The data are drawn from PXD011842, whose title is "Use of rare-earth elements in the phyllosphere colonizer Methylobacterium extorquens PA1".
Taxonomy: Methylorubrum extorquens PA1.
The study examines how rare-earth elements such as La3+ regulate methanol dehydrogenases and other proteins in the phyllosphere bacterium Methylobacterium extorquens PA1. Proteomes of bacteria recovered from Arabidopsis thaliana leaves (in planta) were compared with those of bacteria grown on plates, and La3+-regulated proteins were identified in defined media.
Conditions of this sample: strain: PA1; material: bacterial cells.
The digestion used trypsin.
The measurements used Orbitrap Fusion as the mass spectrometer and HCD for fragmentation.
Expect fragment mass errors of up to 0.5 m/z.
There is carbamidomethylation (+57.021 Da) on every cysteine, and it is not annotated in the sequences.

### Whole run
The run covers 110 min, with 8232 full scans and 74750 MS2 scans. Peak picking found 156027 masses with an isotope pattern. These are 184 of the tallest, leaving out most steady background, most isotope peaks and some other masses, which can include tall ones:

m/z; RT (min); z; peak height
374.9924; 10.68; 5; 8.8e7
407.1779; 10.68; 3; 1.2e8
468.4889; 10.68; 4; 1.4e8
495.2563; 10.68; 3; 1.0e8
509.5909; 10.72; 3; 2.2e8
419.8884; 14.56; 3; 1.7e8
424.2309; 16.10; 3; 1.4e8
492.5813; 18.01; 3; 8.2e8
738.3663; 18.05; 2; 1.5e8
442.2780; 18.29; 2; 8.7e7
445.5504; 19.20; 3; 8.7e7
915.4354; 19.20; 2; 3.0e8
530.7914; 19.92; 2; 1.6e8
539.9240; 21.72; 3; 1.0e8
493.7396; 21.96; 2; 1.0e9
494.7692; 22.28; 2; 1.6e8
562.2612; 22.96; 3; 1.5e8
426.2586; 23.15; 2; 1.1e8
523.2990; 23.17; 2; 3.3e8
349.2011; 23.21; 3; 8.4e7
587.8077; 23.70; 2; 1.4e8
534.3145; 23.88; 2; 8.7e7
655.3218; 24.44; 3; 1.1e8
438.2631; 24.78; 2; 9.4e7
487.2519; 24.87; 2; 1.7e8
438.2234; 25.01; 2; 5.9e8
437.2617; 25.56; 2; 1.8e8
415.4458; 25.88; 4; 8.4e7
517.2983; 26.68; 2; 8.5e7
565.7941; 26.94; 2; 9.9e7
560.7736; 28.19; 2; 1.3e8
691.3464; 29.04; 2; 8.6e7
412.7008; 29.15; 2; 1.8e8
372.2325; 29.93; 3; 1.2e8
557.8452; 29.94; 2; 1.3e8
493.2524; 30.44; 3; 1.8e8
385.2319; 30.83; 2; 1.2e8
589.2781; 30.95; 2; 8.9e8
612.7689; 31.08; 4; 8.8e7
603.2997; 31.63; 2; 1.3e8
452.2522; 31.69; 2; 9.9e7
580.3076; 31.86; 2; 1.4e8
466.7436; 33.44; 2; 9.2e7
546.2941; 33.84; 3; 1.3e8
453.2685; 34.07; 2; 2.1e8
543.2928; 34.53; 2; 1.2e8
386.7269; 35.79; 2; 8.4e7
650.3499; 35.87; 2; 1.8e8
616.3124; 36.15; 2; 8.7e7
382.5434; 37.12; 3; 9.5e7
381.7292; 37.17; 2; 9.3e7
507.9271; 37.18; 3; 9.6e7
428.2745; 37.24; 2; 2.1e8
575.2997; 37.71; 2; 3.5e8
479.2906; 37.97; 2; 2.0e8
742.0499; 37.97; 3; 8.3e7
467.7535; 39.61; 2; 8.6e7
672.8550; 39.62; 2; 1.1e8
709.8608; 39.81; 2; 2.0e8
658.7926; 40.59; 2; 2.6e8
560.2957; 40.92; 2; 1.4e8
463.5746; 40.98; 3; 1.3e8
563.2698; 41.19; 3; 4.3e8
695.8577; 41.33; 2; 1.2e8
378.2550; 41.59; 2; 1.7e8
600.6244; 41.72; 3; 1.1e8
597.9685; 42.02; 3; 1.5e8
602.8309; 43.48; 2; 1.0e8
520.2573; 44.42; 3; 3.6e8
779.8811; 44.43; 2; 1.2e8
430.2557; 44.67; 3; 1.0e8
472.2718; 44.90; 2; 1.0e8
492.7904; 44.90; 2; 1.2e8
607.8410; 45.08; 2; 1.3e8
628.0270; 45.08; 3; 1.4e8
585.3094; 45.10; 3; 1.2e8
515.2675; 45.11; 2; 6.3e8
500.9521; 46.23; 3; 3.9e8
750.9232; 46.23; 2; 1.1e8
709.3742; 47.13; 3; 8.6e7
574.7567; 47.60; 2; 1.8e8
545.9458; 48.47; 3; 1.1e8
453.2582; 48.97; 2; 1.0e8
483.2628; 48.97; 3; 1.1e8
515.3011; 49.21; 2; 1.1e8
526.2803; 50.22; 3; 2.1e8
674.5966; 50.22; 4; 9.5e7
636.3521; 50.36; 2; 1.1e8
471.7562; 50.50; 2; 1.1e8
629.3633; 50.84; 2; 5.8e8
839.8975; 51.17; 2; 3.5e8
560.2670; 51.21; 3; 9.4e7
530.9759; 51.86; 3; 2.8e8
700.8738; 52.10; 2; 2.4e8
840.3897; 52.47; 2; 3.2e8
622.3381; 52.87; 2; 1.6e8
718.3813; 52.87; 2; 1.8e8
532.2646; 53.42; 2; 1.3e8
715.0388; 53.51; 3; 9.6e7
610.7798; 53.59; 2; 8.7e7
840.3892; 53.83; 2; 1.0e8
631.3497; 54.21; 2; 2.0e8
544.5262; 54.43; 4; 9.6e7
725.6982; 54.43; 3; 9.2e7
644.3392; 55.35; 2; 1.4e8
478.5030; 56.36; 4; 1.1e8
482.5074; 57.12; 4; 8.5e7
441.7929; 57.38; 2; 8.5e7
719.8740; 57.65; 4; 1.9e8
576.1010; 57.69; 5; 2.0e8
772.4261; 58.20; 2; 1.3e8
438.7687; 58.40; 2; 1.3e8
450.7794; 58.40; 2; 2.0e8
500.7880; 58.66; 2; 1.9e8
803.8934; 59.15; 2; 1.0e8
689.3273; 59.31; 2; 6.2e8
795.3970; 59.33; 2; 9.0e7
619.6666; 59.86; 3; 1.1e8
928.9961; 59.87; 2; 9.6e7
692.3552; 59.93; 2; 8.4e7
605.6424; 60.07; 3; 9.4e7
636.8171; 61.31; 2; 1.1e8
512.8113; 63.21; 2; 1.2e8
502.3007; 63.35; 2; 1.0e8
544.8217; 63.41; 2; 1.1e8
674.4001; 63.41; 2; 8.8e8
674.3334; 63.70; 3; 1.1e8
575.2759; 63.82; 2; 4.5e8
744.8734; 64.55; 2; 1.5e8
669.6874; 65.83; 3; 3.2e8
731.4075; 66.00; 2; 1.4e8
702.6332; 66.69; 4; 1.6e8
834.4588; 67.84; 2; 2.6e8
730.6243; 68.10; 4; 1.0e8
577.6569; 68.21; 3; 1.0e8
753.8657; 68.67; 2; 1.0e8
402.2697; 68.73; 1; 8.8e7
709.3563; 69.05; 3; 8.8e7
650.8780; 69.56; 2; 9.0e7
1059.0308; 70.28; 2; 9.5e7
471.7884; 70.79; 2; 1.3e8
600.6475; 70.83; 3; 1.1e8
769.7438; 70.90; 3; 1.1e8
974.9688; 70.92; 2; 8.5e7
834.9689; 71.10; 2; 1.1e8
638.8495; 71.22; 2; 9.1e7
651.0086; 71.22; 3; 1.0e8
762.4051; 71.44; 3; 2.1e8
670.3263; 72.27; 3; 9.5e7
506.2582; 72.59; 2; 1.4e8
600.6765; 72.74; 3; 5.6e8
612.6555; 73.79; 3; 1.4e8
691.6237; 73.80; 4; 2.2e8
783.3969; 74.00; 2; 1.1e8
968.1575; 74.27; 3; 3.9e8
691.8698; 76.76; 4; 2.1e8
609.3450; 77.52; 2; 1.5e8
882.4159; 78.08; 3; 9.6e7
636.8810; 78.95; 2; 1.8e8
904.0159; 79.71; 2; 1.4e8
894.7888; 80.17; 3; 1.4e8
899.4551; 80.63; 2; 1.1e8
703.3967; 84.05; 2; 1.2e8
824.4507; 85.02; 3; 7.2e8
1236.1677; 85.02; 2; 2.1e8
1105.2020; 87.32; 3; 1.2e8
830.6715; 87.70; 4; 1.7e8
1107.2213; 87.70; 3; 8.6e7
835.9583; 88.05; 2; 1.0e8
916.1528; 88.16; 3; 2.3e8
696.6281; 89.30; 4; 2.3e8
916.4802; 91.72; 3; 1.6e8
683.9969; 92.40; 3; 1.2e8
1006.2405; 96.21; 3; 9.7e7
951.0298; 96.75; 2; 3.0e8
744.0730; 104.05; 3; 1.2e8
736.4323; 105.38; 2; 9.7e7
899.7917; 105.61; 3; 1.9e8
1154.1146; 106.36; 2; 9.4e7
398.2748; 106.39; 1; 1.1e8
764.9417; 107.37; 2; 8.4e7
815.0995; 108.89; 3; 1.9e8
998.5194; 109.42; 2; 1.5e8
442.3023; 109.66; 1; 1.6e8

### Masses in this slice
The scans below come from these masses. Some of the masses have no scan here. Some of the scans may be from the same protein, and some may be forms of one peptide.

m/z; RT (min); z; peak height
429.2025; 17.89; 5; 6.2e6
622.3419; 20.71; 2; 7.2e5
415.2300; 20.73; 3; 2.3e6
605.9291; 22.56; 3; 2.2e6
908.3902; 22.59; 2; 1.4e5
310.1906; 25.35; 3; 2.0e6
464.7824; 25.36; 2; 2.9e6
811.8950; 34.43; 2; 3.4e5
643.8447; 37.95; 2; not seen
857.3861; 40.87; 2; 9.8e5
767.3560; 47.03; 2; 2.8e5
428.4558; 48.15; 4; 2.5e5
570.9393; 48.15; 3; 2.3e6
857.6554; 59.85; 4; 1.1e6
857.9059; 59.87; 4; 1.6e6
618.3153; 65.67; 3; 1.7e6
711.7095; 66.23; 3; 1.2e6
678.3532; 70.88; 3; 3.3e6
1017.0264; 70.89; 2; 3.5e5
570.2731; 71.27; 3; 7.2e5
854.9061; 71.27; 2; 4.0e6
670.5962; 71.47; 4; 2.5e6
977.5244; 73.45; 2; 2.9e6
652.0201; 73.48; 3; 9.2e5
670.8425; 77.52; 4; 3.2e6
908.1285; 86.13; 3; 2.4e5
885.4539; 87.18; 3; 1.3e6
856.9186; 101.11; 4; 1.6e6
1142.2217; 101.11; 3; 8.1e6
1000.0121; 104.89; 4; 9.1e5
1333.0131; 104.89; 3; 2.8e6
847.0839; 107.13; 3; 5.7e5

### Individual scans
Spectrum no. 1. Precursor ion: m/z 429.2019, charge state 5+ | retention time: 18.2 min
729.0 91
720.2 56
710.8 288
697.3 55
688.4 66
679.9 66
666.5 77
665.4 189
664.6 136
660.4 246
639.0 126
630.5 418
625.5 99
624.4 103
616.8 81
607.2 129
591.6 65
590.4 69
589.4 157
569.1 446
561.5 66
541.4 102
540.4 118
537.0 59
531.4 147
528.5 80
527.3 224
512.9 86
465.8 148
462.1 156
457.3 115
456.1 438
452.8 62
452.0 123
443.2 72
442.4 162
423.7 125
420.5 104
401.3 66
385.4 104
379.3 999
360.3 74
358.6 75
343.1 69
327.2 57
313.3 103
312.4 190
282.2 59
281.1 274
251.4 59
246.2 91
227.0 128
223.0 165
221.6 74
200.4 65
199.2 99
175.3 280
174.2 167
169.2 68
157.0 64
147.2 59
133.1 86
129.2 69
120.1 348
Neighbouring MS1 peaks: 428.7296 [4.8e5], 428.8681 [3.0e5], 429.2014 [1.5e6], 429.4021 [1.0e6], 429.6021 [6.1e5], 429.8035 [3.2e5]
Annotation:
y1 +R: 175.3
y2 +H: 312.4
y4 +GS: 456.1
y5 +A: 527.3
y6 +P: 624.4
y11++: 664.6
y12++ +E: 729.0
b3 +VAR: 327.2
b4 +D: 442.4
b5 +F: 589.4
b11++: 679.9
immonium F: 120.1
y4 isotope: 457.3
b5 isotope: 590.4
Top candidate: VARDFPEEREECPAGSHR - 99%
From: S-methyl-5'-thioadenosine phosphorylase (mtnP, A0A1S1PA46, Methylorubrum extorquens)

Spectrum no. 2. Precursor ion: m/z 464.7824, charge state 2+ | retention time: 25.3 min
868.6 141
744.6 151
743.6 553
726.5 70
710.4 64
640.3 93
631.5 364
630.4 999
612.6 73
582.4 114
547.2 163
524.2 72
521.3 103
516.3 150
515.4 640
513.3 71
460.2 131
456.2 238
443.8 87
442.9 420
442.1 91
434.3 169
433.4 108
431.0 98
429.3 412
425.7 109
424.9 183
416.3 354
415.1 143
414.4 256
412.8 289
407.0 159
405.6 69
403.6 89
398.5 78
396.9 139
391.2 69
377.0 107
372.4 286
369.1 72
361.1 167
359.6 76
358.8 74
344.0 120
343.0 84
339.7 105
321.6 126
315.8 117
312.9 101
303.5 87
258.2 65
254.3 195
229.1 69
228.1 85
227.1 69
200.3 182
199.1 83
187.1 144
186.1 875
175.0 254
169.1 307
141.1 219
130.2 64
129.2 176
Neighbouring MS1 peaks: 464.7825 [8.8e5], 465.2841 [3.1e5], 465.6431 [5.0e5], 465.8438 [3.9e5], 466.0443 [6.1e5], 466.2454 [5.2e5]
Annotation:
y1 +R: 175.0
y3 +LK: 416.3
y4 +V: 515.4
y4++: 258.2
y5 +D: 630.4
y5++: 315.8
y6 +I: 743.6
y6++: 372.4
y7++ +N: 429.3
b2 +AN: 186.1
b5 +IDV: 513.3
y3-H2O: 398.5
b2-NH3: 169.1
y4 isotope: 516.3
y5 isotope: 631.5
y6 isotope: 744.6
Top candidate: ANIDVLKR - 99%
From: S-methyl-5'-thioadenosine phosphorylase (mtnP, A0A1S1PA46, Methylorubrum extorquens)

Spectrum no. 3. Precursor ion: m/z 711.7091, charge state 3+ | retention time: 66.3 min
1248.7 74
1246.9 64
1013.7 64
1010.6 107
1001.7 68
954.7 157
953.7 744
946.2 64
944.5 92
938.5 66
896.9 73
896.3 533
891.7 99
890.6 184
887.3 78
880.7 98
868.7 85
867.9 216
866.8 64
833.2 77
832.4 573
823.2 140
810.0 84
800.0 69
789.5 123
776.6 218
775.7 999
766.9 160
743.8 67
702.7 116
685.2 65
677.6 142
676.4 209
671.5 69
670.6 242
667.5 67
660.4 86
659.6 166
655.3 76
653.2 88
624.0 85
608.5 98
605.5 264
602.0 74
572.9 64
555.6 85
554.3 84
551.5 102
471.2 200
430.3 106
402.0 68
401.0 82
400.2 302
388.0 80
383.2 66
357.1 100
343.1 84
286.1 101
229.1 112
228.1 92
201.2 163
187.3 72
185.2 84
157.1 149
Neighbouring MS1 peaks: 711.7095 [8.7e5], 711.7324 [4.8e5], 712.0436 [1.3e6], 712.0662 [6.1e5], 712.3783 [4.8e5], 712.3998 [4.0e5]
Annotation:
y6: 670.6
y11: 1246.9
y11++: 624.0
y12++ +A: 659.6
y14++ +MT: 775.7
y15++ +I: 832.4
y16++ +A: 867.9
y17++ +G: 896.3
y18++ +D: 953.7
b2 +[Carbamyl]-AL: 228.1
b3 +D: 343.1
b4 +G: 400.2
b5 +A: 471.2
y15-H2O++: 823.2
y18-H2O++: 944.5
y6 isotope: 671.5
Top candidate: [Carbamyl]-ALDGAIMTAPAHRDPELLAK - 40%
From: S-methyl-5'-thioadenosine phosphorylase (mtnP, A0A1S1PA46, Methylorubrum extorquens), if the peptide is right

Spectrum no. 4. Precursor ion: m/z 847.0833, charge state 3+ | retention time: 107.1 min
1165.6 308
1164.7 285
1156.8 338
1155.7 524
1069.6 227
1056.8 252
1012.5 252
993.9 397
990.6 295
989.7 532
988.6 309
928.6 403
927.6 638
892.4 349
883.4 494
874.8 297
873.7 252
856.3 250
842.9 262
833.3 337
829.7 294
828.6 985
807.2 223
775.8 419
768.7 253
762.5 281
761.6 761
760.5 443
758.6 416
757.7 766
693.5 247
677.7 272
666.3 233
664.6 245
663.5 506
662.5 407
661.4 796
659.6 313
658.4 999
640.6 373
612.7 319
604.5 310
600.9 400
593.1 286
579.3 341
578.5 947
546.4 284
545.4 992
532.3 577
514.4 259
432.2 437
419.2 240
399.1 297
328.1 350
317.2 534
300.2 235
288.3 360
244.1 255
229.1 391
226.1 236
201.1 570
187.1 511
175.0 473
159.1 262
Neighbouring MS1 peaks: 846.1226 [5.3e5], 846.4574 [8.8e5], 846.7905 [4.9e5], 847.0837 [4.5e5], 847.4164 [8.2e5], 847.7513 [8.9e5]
Annotation:
y1 +R: 175.0
y3 +AA: 317.2
y4 +D: 432.2
y5 +L: 545.4
y6 +L: 658.4
y8 +AV: 828.6
y9 +V: 927.6
y11 +PM: 1155.7
y11++: 578.5
b2 +DA: 187.1
b3 +G: 244.1
b11++: 593.1
b15++: 807.2
b16++ +V: 856.3
b17++ +A: 892.4
y3-NH3: 300.2
b3-H2O: 226.1
a2: 159.1
y5 isotope: 546.4
y6 isotope: 659.6
y8 isotope: 829.7
y9 isotope: 928.6
y11 isotope: 1156.8
Top candidate: DAGEPFAHMVEAEPMVAVLLDAAR - 99%
From: a variant or close relative of Putative ubiquinone biosynthesis hydroxylase/monooxygenase (TK0001_3840, A0A2N9AT22, Methylorubrum extorquens)

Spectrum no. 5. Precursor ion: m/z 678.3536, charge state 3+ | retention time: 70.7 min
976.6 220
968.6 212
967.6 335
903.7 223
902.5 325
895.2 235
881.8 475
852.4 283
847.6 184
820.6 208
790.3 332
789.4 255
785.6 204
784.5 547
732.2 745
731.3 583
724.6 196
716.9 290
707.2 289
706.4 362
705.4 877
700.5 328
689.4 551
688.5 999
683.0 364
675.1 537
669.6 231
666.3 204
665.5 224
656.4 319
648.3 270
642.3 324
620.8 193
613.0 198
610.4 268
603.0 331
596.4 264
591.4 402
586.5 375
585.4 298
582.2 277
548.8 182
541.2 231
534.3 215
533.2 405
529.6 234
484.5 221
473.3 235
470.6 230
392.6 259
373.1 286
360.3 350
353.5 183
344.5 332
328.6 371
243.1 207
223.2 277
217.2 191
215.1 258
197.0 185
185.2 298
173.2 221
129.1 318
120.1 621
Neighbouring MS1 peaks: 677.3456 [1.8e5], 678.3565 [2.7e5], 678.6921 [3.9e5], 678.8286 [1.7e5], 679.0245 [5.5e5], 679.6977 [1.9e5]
Annotation:
y5: 533.2
y6 +D: 648.3
y7 +G: 705.4
y7++: 353.5
y8 +F: 852.4
y16++: 881.8
b8: 820.6
b9++ +F: 484.5
b10++ +L: 541.2
b11++ +T: 591.4
a2: 129.1
a6: 596.4
b9 or y18++: 967.6
immonium F: 120.1
y7 isotope: 706.4
Top candidate: VGDPVRPVFLTFGDGTEAR - 99%
From: Putative ubiquinone biosynthesis hydroxylase/monooxygenase (TK0001_3840, A0A2N9AT22, Methylorubrum extorquens)

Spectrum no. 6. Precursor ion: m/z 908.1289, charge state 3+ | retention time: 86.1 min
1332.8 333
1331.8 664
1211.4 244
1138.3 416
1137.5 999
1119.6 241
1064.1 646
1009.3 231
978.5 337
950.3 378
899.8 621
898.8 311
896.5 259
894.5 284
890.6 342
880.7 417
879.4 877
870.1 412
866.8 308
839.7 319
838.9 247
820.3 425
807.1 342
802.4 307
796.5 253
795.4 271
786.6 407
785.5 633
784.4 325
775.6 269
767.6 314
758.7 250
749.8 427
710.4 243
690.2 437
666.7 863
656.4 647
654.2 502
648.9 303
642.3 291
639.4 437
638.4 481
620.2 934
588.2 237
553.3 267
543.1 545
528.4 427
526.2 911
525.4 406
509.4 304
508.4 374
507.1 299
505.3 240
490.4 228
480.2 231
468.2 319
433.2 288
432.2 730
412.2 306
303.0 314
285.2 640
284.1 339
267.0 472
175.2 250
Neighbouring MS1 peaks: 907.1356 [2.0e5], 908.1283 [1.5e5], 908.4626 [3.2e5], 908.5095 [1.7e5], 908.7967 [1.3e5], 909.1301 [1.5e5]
Annotation:
y1 +R: 175.2
y8: 879.4
y12: 1331.8
y12++: 666.7
y14++ +HV: 784.4
y15++ +A: 820.3
y18++ +GCV: 978.5
y21+++ +FGN: 758.7
b6: 654.2
y2-H2O or b3-H2O: 285.2
y2 or b3: 303.0
y21++ or b11-H2O: 1137.5
y12 isotope: 1332.8
Top candidate: [Carbamyl]-ATSFFGNGCVAHVPFAHPVGPLLQR - 35%
From: S-methyl-5'-thioadenosine phosphorylase (mtnP, A0A1S1PA46, Methylorubrum extorquens), if the peptide is right

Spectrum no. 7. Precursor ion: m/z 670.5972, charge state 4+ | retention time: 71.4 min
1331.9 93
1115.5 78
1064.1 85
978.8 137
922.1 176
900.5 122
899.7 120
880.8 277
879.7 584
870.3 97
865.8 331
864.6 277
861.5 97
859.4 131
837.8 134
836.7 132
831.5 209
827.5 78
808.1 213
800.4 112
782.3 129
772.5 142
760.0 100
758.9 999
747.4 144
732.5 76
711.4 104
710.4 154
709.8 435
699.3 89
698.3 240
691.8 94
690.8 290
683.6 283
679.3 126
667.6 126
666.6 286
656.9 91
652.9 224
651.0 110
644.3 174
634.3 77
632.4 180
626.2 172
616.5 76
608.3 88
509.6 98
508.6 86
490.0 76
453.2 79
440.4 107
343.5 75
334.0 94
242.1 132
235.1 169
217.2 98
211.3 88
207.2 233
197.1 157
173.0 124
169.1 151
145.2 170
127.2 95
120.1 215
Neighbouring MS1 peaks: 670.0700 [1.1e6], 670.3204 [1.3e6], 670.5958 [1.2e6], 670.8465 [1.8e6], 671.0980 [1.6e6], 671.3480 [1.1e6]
Annotation:
y6: 683.6
y8 +PV: 879.7
y8++: 440.4
y12: 1331.9
y19+++: 690.8
y20+++ +G: 709.8
y21+++ +F: 758.9
y23+++ +SF: 836.7
b2 +AT: 173.0
b8: 782.3
b12-H2O++: 616.5
a2: 145.2
immonium F: 120.1
y8 isotope: 880.8
Top candidate: ATSFFGNGCVAHVPFAHPVGPLLQR - 90%
From: S-methyl-5'-thioadenosine phosphorylase (mtnP, A0A1S1PA46, Methylorubrum extorquens)

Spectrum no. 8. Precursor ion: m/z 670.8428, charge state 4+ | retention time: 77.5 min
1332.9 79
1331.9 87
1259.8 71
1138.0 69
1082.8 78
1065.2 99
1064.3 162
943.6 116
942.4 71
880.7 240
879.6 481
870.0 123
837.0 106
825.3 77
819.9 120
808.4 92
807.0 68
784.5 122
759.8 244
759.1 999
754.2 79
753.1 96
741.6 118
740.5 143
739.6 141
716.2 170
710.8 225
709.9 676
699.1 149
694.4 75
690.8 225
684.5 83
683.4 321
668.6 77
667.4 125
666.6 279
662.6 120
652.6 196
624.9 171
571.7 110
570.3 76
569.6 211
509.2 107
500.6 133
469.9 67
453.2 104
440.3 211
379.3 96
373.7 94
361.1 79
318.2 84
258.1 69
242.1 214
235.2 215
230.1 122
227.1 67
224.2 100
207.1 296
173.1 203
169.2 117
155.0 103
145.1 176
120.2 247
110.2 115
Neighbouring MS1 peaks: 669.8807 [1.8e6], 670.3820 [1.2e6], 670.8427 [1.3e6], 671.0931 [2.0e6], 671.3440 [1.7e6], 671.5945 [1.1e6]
Compared with scan 7, this peptide measures about 0.98 Da heavier. Recurring here: that scan's y6, y8, y8++, y12, y19+++, y20+++, y21+++ and y23+++.
Annotation:
y6: 683.4
y8 +PV: 879.6
y8++: 440.3
y12: 1331.9
y13++ +V: 716.2
y14++ +H: 784.5
y15++ +A: 819.9
y16++ +V: 870.0
y18+++ +GC: 652.6
y19+++ +N[Deamidated]: 690.8
y20++ +G: 1064.3
y20+++: 709.9
y21++ +F: 1138.0
y21+++: 759.1
y23+++ +SF: 837.0
b2 +AT: 173.1
b3-H2O: 242.1
a2: 145.1
a4: 379.3
immonium H: 110.2
immonium F: 120.2
y6 isotope: 684.5
y8 isotope: 880.7
y12 isotope: 1332.9
Top candidate: ATSFFGN[Deamidated]GCVAHVPFAHPVGPLLQR - 98%
From: S-methyl-5'-thioadenosine phosphorylase (mtnP, A0A1S1PA46, Methylorubrum extorquens)

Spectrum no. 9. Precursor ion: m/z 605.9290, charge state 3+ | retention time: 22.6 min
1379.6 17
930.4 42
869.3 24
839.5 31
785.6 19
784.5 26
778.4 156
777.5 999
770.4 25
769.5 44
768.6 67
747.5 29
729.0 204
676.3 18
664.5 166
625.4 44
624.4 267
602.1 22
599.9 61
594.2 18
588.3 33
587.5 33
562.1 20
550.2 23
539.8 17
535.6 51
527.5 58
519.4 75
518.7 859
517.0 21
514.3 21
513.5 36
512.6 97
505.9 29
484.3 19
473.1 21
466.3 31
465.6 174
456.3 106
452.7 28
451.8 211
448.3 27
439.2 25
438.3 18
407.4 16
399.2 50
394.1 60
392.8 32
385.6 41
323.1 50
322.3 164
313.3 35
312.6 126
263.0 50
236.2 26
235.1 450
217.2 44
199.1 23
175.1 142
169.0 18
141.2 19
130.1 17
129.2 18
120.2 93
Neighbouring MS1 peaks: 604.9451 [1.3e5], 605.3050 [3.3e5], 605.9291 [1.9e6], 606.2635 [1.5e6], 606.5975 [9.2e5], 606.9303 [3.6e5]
Relative to scan 1, the neutral mass is about 326.21 Da lighter. Recurring here: scan 1's y1, y4, y5, y6, y11++ and y12++. Moved by the same mass, divided by the ion's charge: scan 1's b5 to 263.0 (b2 here), b11++ to 517.0 (b8++ here).
Annotation:
y1 +R: 175.1
y3 +SH: 399.2
y4 +G: 456.3
y5 +A: 527.5
y6 +P: 624.4
y7 +C: 784.5
y7++: 392.8
y10++ +REE: 599.9
y11++ +E: 664.5
y12++ +E: 729.0
y13++ +P: 777.5
y13+++: 518.7
b2 +DF: 263.0
b8++: 517.0
y4-NH3: 439.2
y8-H2O++: 448.3
a2: 235.1
y6++ or y2: 312.6
y9-H2O++ or y13-H2O+++: 512.6
immonium F: 120.2
y6 isotope: 625.4
Top candidate: DFPEEREECPAGSHR - 99%
From: S-methyl-5'-thioadenosine phosphorylase (mtnP, A0A1S1PA46, Methylorubrum extorquens)

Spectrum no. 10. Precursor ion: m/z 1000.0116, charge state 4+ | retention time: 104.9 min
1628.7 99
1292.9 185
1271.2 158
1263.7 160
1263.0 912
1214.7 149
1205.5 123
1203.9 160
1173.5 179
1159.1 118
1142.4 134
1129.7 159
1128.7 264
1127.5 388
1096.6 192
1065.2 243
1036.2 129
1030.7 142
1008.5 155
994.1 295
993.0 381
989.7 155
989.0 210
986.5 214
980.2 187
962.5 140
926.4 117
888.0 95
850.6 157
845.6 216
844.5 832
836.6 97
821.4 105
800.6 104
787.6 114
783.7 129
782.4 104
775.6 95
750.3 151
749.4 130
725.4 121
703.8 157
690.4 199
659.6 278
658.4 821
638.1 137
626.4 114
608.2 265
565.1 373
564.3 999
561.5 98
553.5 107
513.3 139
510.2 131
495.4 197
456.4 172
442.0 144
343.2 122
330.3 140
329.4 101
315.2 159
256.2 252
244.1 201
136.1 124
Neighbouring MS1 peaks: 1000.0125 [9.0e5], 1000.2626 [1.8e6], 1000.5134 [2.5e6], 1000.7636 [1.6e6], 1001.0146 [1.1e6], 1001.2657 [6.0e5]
Annotation:
y6: 658.4
y7 +E: 787.6
y8 +G: 844.5
y10 +PW: 1127.5
y10++: 564.3
y15: 1628.7
y23++: 1263.0
b3 +TAA: 244.1
b4 +V: 343.2
b5 +L: 456.4
b6 +G: 513.3
b8 +VI: 725.4
b9 +G: 782.4
b21++: 993.0
b6-H2O: 495.4
a4: 315.2
immonium Y: 136.1
y8 isotope: 845.6
y10 isotope: 1128.7
Top candidate: TAAVLGVIGGSGVYDLPGLEDVREEAITSPWGEPSDALR - 90%
From: S-methyl-5'-thioadenosine phosphorylase (mtnP, A0A1S1PA46, Methylorubrum extorquens)

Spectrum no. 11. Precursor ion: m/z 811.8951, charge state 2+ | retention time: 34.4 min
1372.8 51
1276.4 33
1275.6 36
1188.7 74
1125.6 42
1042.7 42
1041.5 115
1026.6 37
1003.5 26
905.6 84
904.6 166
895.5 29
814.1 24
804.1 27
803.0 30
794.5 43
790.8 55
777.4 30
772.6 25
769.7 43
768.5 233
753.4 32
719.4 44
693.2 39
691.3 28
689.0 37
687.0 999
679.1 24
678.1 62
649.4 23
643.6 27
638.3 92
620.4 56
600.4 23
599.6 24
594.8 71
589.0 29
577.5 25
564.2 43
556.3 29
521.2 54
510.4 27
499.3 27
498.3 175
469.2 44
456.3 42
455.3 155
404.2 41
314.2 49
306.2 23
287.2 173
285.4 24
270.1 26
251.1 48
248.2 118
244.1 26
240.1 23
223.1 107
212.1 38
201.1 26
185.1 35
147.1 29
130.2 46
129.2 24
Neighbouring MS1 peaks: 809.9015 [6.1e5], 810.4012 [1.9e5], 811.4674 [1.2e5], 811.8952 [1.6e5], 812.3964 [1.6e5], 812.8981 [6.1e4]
Annotation:
y1 +K: 147.1
y2 +T: 248.2
y4 +GV: 404.2
y6 +SE: 620.4
y9 +GQV: 904.6
y10 +H: 1041.5
y11 +F: 1188.7
y12 +S: 1275.6
y12++: 638.3
y13 +P: 1372.8
y13++: 687.0
y14++ +Y: 768.5
b2 +SY: 251.1
b9: 1003.5
y1-H2O: 129.2
y1-NH3: 130.2
a2: 223.1
a6: 691.3
p-H2O++: 803.0
y9 isotope: 905.6
y10 isotope: 1042.7
y12 isotope: 1276.4
Top candidate: SYPSFHGQVSEGVTK - 99%
From: DUF1775 domain-containing protein (KEC54_08050, A0AAX3WMQ2, Methylorubrum extorquens)

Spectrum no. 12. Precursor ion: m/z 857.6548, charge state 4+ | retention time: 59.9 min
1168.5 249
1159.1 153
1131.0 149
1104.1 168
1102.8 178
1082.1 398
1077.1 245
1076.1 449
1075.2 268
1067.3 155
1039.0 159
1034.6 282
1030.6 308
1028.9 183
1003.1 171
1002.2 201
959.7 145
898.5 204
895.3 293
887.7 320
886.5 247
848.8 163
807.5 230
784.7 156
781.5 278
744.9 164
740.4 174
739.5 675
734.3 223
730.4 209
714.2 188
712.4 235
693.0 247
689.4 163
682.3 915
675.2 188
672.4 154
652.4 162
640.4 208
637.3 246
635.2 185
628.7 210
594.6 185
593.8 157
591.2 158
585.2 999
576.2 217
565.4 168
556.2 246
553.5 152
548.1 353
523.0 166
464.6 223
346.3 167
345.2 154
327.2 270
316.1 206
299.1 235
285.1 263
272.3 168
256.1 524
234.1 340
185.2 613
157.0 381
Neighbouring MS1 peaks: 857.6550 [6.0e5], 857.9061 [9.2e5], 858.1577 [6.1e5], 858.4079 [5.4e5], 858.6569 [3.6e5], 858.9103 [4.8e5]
Annotation:
y2 +SK: 234.1
y5 +MAE: 565.4
y6 +S: 652.4
y7 +S: 739.5
y8 +F: 886.5
y10++ +PQ: 556.2
y11 +G: 1168.5
y11++: 585.2
y29+++: 1034.6
y31+++ +AA: 1082.1
b2 +IA: 185.2
b3 +A: 256.1
b4 +A: 327.2
b14++: 682.3
b22++: 1131.0
b23++ +G: 1159.1
y3-H2O: 345.2
y3-NH3: 346.3
y6-NH3: 635.2
a2: 157.0
y7 isotope: 740.4
Top candidate: IAAAAEAEGITVHKGGTYVCMEGPQFSSMAESK - 90%
From: S-methyl-5'-thioadenosine phosphorylase (mtnP, A0A1S1PA46, Methylorubrum extorquens)

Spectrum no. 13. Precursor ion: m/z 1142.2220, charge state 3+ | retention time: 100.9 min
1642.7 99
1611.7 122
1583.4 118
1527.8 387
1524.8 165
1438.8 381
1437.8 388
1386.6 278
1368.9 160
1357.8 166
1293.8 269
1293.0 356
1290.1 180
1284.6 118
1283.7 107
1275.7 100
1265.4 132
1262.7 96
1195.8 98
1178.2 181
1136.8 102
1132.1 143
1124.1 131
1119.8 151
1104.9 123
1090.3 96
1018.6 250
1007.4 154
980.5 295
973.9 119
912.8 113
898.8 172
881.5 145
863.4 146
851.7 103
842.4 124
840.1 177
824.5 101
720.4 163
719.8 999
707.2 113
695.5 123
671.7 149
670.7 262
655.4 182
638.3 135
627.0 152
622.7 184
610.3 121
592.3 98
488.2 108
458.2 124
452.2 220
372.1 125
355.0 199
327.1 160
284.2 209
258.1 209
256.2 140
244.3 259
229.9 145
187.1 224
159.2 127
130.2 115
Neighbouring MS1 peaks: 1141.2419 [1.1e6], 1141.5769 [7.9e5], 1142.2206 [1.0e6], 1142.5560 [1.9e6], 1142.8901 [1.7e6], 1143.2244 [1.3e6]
Annotation:
y2 +PK: 244.3
y4 +TL: 458.2
y4++: 229.9
y10++: 622.7
y12 +PP: 1437.8
y12++: 719.8
y13 +S: 1524.8
y14 +S: 1611.7
y15++ +L: 863.4
y20++: 1178.2
y23++ +GAT: 1293.0
b3 +AAD: 258.1
b4 +N: 372.1
b6 +PW: 655.4
b13: 1284.6
y1-NH3: 130.2
y23-H2O++: 1283.7
b6-NH3: 638.3
b8-NH3: 824.5
b9-NH3: 881.5
immonium W: 159.2
y12 isotope: 1438.8
Top candidate: AADNPWGEGATTLEWTLSSPPPFHQFETLPK - 99%
From: Cytochrome c oxidase subunit 1 (Mchl_3586, B7KVJ8, Methylorubrum extorquens)

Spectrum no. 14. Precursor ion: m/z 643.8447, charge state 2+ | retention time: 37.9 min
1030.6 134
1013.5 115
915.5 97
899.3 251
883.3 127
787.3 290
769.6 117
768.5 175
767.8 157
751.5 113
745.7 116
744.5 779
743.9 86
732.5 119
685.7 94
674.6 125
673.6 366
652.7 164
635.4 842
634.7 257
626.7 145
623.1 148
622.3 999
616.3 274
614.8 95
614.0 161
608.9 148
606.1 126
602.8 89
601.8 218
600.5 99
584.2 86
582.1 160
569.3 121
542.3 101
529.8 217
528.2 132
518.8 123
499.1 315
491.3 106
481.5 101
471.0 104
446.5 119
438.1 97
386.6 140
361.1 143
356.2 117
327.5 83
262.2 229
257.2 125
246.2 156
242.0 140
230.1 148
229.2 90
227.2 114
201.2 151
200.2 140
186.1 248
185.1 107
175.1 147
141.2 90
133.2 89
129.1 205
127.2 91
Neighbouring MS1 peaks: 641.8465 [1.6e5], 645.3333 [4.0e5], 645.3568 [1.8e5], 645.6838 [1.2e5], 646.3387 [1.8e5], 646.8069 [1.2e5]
Annotation:
y1 +R: 175.1
y2 +S: 262.2
y3 +V: 361.1
y6 +AQL: 673.6
y7 +A: 744.5
y8 +K[Carbamyl]: 915.5
y9 +D: 1030.6
b2 +AN: 186.1
b3 +A: 257.2
y9-NH3: 1013.5
a3: 229.2
y6 isotope: 674.6
y7 isotope: 745.7
Top candidate: ANADK[Carbamyl]AAQLVSR - 90%
From: S-methyl-5'-thioadenosine phosphorylase (mtnP, A0A1S1PA46, Methylorubrum extorquens)

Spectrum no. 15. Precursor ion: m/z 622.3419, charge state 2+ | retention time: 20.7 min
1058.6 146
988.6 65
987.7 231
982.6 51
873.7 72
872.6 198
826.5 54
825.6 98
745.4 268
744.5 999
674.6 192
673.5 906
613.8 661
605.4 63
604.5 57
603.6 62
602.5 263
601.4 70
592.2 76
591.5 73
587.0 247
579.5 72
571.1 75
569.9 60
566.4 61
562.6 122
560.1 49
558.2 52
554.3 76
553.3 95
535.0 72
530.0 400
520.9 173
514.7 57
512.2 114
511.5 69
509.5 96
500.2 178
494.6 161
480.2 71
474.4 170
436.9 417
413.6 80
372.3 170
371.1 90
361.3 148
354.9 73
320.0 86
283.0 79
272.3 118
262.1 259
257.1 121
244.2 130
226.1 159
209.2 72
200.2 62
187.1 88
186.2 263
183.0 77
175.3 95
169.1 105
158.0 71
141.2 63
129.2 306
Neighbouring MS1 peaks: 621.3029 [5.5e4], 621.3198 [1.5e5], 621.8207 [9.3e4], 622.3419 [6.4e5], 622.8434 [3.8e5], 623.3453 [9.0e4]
Against scan 14, the neutral mass is about 43.01 Da lighter. Shared peaks include scan 14's b2, b3, y1, y2, y3, y6 and y7. Shifted by that mass: scan 14's y8 to 872.6, y9 to 987.7.
Annotation:
y1 +R: 175.3
y2 +S: 262.1
y3 +V: 361.3
y4 +L: 474.4
y5 +Q: 602.5
y6 +A: 673.5
y7 +A: 744.5
y8 +K: 872.6
y8++: 436.9
y9 +D: 987.7
y9++: 494.6
y10 +A: 1058.6
y10++: 530.0
y11++ +N: 587.0
b2 +AN: 186.2
b3 +A: 257.1
b4 +D: 372.3
b5 +K: 500.2
b10: 982.6
y2-H2O: 244.2
y10-H2O++: 520.9
b2-NH3: 169.1
b6-H2O: 553.3
p-H2O++: 613.8
y5 isotope: 603.6
y6 isotope: 674.6
y7 isotope: 745.4
y8 isotope: 873.7
y9 isotope: 988.6
Top candidate: ANADKAAQLVSR - 99%
From: S-methyl-5'-thioadenosine phosphorylase (mtnP, A0A1S1PA46, Methylorubrum extorquens)

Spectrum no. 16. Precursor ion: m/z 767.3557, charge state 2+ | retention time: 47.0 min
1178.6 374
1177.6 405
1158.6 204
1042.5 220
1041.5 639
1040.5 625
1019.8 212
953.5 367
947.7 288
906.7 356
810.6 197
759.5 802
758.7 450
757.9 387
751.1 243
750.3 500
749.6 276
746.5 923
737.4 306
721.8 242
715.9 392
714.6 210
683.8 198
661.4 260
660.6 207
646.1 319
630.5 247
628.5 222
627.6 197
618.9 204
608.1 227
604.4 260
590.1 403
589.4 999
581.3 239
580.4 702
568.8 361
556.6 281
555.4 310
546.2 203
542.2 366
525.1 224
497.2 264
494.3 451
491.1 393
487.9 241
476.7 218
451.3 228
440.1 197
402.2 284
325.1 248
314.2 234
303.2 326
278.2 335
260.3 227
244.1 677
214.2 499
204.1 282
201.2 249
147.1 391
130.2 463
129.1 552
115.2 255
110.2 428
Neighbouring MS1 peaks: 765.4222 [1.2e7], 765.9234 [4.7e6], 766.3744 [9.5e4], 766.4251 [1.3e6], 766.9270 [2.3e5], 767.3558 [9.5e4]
Annotation:
y1 +K: 147.1
y2 +M: 278.2
y9: 953.5
y10 +S: 1040.5
y11 +H: 1177.6
y11++: 589.4
y12++ +I: 646.1
b1 +[Carbamyl]-A: 115.2
b2 +E: 244.1
b4 +IH: 494.3
b5 +S: 581.3
y1-H2O: 129.1
y2-H2O: 260.3
p-H2O++: 758.7
immonium H: 110.2
y11 isotope: 1178.6
Top candidate: [Carbamyl]-AEIHSMTTEGGVMK - 80%
From: DUF1775 domain-containing protein (KEC54_08050, A0AAX3WMQ2, Methylorubrum extorquens), if the peptide is right

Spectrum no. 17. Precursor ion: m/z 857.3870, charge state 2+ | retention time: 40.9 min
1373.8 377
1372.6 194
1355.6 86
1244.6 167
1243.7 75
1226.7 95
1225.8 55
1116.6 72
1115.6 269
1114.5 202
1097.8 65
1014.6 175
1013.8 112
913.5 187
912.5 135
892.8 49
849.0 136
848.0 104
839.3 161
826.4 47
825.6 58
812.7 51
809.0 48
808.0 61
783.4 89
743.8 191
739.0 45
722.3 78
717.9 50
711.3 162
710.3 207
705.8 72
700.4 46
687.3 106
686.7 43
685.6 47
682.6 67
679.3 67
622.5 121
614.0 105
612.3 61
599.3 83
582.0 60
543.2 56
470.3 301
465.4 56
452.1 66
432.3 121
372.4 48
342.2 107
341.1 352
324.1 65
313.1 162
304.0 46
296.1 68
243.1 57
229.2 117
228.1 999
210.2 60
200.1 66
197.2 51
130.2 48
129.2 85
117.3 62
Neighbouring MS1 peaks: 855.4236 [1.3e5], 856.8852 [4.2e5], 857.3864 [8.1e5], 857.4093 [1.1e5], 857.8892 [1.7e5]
Annotation: none made
Top candidate: no reliable match

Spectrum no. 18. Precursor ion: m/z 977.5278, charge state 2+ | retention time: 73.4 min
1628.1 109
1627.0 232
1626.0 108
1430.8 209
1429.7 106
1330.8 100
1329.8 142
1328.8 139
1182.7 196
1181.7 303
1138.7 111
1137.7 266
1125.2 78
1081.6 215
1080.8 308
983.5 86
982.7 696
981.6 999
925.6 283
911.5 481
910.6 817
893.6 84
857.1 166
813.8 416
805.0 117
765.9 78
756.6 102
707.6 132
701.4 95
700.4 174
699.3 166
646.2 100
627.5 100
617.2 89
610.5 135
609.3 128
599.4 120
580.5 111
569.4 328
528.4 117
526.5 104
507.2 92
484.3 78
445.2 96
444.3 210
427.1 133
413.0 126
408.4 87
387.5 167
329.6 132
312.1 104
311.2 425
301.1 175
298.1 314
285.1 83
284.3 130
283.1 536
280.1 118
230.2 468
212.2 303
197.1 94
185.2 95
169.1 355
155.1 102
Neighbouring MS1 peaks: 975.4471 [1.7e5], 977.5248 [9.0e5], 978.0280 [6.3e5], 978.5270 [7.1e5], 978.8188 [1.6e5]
Annotation:
y4: 444.3
y7 +GAQ: 700.4
y9 +PI: 910.6
y10 +A: 981.6
y11 +V: 1080.8
y12 +T: 1181.7
y13 +F: 1328.8
y14 +T: 1429.7
y16 +PV: 1626.0
y16++: 813.8
b3 +AGT: 230.2
y9-NH3: 893.6
b3-H2O: 212.2
b5-H2O: 408.4
y7 isotope: 701.4
y9 isotope: 911.5
y10 isotope: 982.7
y12 isotope: 1182.7
y13 isotope: 1329.8
Top candidate: AGTVPVTFTVAPIGAQGPDR - 99%
From: DUF1775 domain-containing protein (KEC54_08050, A0AAX3WMQ2, Methylorubrum extorquens)

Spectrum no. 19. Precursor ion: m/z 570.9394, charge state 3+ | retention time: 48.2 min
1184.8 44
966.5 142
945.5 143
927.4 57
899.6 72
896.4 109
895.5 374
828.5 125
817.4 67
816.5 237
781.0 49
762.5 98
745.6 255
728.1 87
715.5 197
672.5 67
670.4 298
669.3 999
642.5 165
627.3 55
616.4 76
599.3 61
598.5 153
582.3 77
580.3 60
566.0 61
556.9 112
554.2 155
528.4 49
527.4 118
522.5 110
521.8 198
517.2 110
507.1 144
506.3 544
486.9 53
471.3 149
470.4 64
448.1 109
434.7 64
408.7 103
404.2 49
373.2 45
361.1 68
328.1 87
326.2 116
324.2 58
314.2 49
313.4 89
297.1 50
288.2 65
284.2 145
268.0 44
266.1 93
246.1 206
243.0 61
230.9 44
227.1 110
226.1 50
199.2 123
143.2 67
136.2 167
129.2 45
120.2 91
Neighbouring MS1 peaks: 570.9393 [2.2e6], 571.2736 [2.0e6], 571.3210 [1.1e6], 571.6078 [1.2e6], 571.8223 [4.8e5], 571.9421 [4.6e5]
Annotation:
y2 +HK: 284.2
y3 +W: 470.4
y4 +G: 527.4
y5 +A: 598.5
y6 +F: 745.6
y7 +A: 816.5
y7++: 408.7
y8 +E: 945.5
y9++ +P: 521.8
b4: 506.3
b5 +Y: 669.3
b7 +PE: 895.5
b8 +A: 966.5
b10 +FA: 1184.8
y5-H2O: 580.3
immonium F: 120.2
immonium Y: 136.2
b4 isotope: 507.1
y4 isotope: 528.4
y5 isotope: 599.3
b5 isotope: 670.4
y7 isotope: 817.4
b7 isotope: 896.4
Top candidate: RYADYPEAFAGWHK - 99%
From: Cytochrome c oxidase subunit 1 (Mchl_3586, B7KVJ8, Methylorubrum extorquens)

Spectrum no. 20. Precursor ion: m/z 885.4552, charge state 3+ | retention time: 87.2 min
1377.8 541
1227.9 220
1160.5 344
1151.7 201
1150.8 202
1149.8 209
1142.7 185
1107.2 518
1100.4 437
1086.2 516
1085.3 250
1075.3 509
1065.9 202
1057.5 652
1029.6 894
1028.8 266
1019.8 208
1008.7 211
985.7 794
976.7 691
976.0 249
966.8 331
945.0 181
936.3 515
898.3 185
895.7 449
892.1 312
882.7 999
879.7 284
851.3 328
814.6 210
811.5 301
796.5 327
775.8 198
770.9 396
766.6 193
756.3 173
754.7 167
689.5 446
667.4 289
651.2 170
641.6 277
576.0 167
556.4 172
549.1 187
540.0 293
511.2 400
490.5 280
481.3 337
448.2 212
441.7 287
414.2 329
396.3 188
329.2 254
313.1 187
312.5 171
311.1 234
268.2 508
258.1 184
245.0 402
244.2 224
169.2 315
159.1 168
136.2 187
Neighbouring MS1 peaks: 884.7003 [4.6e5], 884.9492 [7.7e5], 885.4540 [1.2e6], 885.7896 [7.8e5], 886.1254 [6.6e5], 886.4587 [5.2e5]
Annotation:
y4: 511.2
y7 +ATI: 796.5
y8 +V: 895.7
y9 +I: 1008.7
y10 +G: 1065.9
y13 +PQS: 1377.8
y13++: 689.5
y14++ +Y: 770.9
y15++ +S: 814.6
y17++ +GW: 936.3
y18++ +V: 985.7
y20++ +GW: 1107.2
y23++ +AGI: 1227.9
b4: 329.2
b4-H2O: 311.1
b6-H2O: 481.3
b7-H2O: 667.4
a3: 244.2
p-H2O+++: 879.7
immonium Y: 136.2
immonium W: 159.1
Top candidate: EAAGIGWVGWSYPQSGIVATIQHAR - 99%
From: Putative ubiquinone biosynthesis hydroxylase/monooxygenase (TK0001_3840, A0A2N9AT22, Methylorubrum extorquens)

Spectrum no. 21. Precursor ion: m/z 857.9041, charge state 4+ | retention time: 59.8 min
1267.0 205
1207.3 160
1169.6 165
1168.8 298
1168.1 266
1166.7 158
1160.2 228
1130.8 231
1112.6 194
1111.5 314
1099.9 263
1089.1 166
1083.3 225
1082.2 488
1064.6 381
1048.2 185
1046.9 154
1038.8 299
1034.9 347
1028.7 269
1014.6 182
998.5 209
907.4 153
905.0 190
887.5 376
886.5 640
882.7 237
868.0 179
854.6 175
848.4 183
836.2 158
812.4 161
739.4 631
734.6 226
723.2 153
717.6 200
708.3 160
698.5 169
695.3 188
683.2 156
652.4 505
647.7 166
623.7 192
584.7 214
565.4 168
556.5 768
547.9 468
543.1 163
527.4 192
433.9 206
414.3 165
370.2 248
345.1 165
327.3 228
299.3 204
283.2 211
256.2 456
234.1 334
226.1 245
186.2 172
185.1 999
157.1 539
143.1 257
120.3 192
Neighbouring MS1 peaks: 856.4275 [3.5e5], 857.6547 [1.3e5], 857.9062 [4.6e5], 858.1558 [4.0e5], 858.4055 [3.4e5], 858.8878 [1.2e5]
Annotation:
y2 +SK: 234.1
y5 +MAE: 565.4
y5++: 283.2
y6 +S: 652.4
y7 +S: 739.4
y8 +F: 886.5
y9 +Q: 1014.6
y10 +P: 1111.5
y10++: 556.5
y29+++: 1034.9
y31+++ +AA: 1082.2
b2 +IA: 185.1
b3 +A: 256.2
b4 +A: 327.3
b6 +AE: 527.4
b11: 998.5
b22++: 1130.8
b25+++ +GPQ: 848.4
a2: 157.1
y7++ or a5: 370.2
y8 isotope: 887.5
y10 isotope: 1112.6
Top candidate: IAAAAEAEGITVHKGGTYVCMEGPQFSSMAESK picked at isotope +1 - 85%
From: S-methyl-5'-thioadenosine phosphorylase (mtnP, A0A1S1PA46, Methylorubrum extorquens)

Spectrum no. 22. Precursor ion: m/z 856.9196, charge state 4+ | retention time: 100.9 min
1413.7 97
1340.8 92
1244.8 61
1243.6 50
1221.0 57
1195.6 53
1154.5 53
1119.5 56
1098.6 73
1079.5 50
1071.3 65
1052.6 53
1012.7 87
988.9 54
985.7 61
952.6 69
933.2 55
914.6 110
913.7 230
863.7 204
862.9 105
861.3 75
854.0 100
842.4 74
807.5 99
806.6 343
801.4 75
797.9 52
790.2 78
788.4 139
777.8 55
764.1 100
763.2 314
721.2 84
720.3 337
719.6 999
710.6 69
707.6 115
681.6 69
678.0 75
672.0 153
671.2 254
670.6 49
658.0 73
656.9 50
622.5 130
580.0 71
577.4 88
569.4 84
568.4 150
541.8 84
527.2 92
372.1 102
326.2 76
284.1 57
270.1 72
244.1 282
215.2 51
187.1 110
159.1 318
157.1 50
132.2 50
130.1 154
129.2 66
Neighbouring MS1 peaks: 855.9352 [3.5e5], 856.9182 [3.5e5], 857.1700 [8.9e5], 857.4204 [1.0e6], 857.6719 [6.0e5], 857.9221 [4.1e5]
Same neutral mass as scan 13, at another charge and at about the same time. Shared peaks include scan 13's b4, y2, y10++ and y12++.
Annotation:
y2 +PK: 244.1
y10: 1243.6
y10++: 622.5
y11 +P: 1340.8
y12++ +P: 719.6
y13++ +S: 763.2
y14++ +S: 806.6
y15++ +L: 862.9
y16++ +T: 913.7
y18++ +EW: 1071.3
b4: 372.1
b14: 1413.7
b14++: 707.6
y1-H2O: 129.2
y1-NH3: 130.1
y15-H2O++: 854.0
b12-NH3: 1154.5
y11++ or y17+++: 671.2
immonium W: 159.1
Top candidate: AADNPWGEGATTLEWTLSSPPPFHQFETLPK - 90%
From: Cytochrome c oxidase subunit 1 (Mchl_3586, B7KVJ8, Methylorubrum extorquens)

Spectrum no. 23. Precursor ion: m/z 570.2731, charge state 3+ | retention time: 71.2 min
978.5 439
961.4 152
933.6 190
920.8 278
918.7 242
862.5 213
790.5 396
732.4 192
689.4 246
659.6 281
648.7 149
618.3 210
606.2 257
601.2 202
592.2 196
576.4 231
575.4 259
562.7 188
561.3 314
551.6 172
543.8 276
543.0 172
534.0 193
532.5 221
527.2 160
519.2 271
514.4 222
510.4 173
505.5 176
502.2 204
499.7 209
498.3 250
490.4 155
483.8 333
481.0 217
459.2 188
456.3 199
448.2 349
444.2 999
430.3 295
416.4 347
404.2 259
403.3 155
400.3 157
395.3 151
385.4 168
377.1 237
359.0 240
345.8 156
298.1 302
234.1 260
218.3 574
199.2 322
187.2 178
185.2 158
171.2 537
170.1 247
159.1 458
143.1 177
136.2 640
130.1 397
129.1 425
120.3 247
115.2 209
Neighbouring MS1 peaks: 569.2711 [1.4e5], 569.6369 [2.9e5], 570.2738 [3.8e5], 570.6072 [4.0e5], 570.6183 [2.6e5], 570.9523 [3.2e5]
Annotation:
y2 +AK: 218.3
y4 +PE: 444.2
y5 +M: 575.4
y6 +N: 689.4
y7 +T: 790.5
y9 +GM: 978.5
b2 +AA: 143.1
b4 +NF: 404.2
b5 +D: 519.2
b6 +V: 618.3
b6-NH3: 601.2
y1-H2O or b3++: 129.1
immonium F: 120.3
Top candidate: AANFDVIGMTNMPEAK - 99%
From: S-methyl-5'-thioadenosine phosphorylase (mtnP, A0A1S1PA46, Methylorubrum extorquens)

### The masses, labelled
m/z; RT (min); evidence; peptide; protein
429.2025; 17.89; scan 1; VARDFPEEREECPAGSHR; mtnP
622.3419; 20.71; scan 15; ANADKAAQLVSR; mtnP
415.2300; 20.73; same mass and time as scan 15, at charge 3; ANADKAAQLVSR; mtnP
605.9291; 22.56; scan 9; DFPEEREECPAGSHR; mtnP
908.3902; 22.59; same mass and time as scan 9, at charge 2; DFPEEREECPAGSHR; mtnP
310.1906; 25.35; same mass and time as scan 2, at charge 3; ANIDVLKR; mtnP
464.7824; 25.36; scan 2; ANIDVLKR; mtnP
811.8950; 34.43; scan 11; SYPSFHGQVSEGVTK; DUF1775 domain-containing protein (A0AAX3WMQ2)
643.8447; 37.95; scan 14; ANADK[Carbamyl]AAQLVSR; mtnP
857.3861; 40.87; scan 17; unlabelled; -
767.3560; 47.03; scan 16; [Carbamyl]-AEIHSMTTEGGVMK (uncertain); DUF1775 domain-containing protein (A0AAX3WMQ2), if the peptide is right
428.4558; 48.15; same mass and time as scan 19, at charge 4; RYADYPEAFAGWHK; Cytochrome c oxidase subunit 1 (B7KVJ8)
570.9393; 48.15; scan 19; RYADYPEAFAGWHK; Cytochrome c oxidase subunit 1 (B7KVJ8)
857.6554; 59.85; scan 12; IAAAAEAEGITVHKGGTYVCMEGPQFSSMAESK; mtnP
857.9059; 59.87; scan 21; IAAAAEAEGITVHKGGTYVCMEGPQFSSMAESK picked at isotope +1; mtnP
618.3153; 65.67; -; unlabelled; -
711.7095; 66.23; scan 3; [Carbamyl]-ALDGAIMTAPAHRDPELLAK (only a guess); mtnP, if the peptide is right
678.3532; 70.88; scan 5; VGDPVRPVFLTFGDGTEAR; Putative ubiquinone biosynthesis hydroxylase/monooxygenase (A0A2N9AT22)
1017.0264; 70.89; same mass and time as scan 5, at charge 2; VGDPVRPVFLTFGDGTEAR; Putative ubiquinone biosynthesis hydroxylase/monooxygenase (A0A2N9AT22)
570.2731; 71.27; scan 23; AANFDVIGMTNMPEAK; mtnP
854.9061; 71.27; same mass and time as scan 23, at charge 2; AANFDVIGMTNMPEAK; mtnP
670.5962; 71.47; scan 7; ATSFFGNGCVAHVPFAHPVGPLLQR; mtnP
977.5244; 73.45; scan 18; AGTVPVTFTVAPIGAQGPDR; DUF1775 domain-containing protein (A0AAX3WMQ2)
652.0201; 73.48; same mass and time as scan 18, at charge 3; AGTVPVTFTVAPIGAQGPDR; DUF1775 domain-containing protein (A0AAX3WMQ2)
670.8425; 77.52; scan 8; ATSFFGN[Deamidated]GCVAHVPFAHPVGPLLQR; mtnP
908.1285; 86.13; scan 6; [Carbamyl]-ATSFFGNGCVAHVPFAHPVGPLLQR (only a guess); mtnP, if the peptide is right
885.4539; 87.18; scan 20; EAAGIGWVGWSYPQSGIVATIQHAR; Putative ubiquinone biosynthesis hydroxylase/monooxygenase (A0A2N9AT22)
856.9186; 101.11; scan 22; AADNPWGEGATTLEWTLSSPPPFHQFETLPK; Cytochrome c oxidase subunit 1 (B7KVJ8)
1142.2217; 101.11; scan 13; AADNPWGEGATTLEWTLSSPPPFHQFETLPK; Cytochrome c oxidase subunit 1 (B7KVJ8)
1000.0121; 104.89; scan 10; TAAVLGVIGGSGVYDLPGLEDVREEAITSPWGEPSDALR; mtnP
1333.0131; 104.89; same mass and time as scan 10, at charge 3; TAAVLGVIGGSGVYDLPGLEDVREEAITSPWGEPSDALR; mtnP
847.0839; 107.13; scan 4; DAGEPFAHMVEAEPMVAVLLDAAR; a variant or close relative of Putative ubiquinone biosynthesis hydroxylase/monooxygenase (A0A2N9AT22)

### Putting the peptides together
- Scans 1, 2, 7, 8, 9, 10, 12, 14, 15, 21 and 23: 8 peptides of S-methyl-5'-thioadenosine phosphorylase (mtnP, A0A1S1PA46, Methylorubrum extorquens). These scans cover residues 2-40, 70-77, 115-139, 141-173, 177-192 and 231-260 of its 291 residues. Scans 3 and 6 may belong here too.
- Scans 4, 5 and 20: 3 peptides of Putative ubiquinone biosynthesis hydroxylase/monooxygenase (TK0001_3840, A0A2N9AT22, Methylorubrum extorquens) or of its close relatives.
- Scans 11 and 18: 2 peptides of DUF1775 domain-containing protein (KEC54_08050, A0AAX3WMQ2, Methylorubrum extorquens). These scans cover residues 101-115 and 321-340 of its 362 residues. Scan 16 may belong here too.
- Scans 13, 19 and 22: 2 peptides of Cytochrome c oxidase subunit 1 (Mchl_3586, B7KVJ8, Methylorubrum extorquens). These scans cover residues 462-475 and 505-535 of its 542 residues.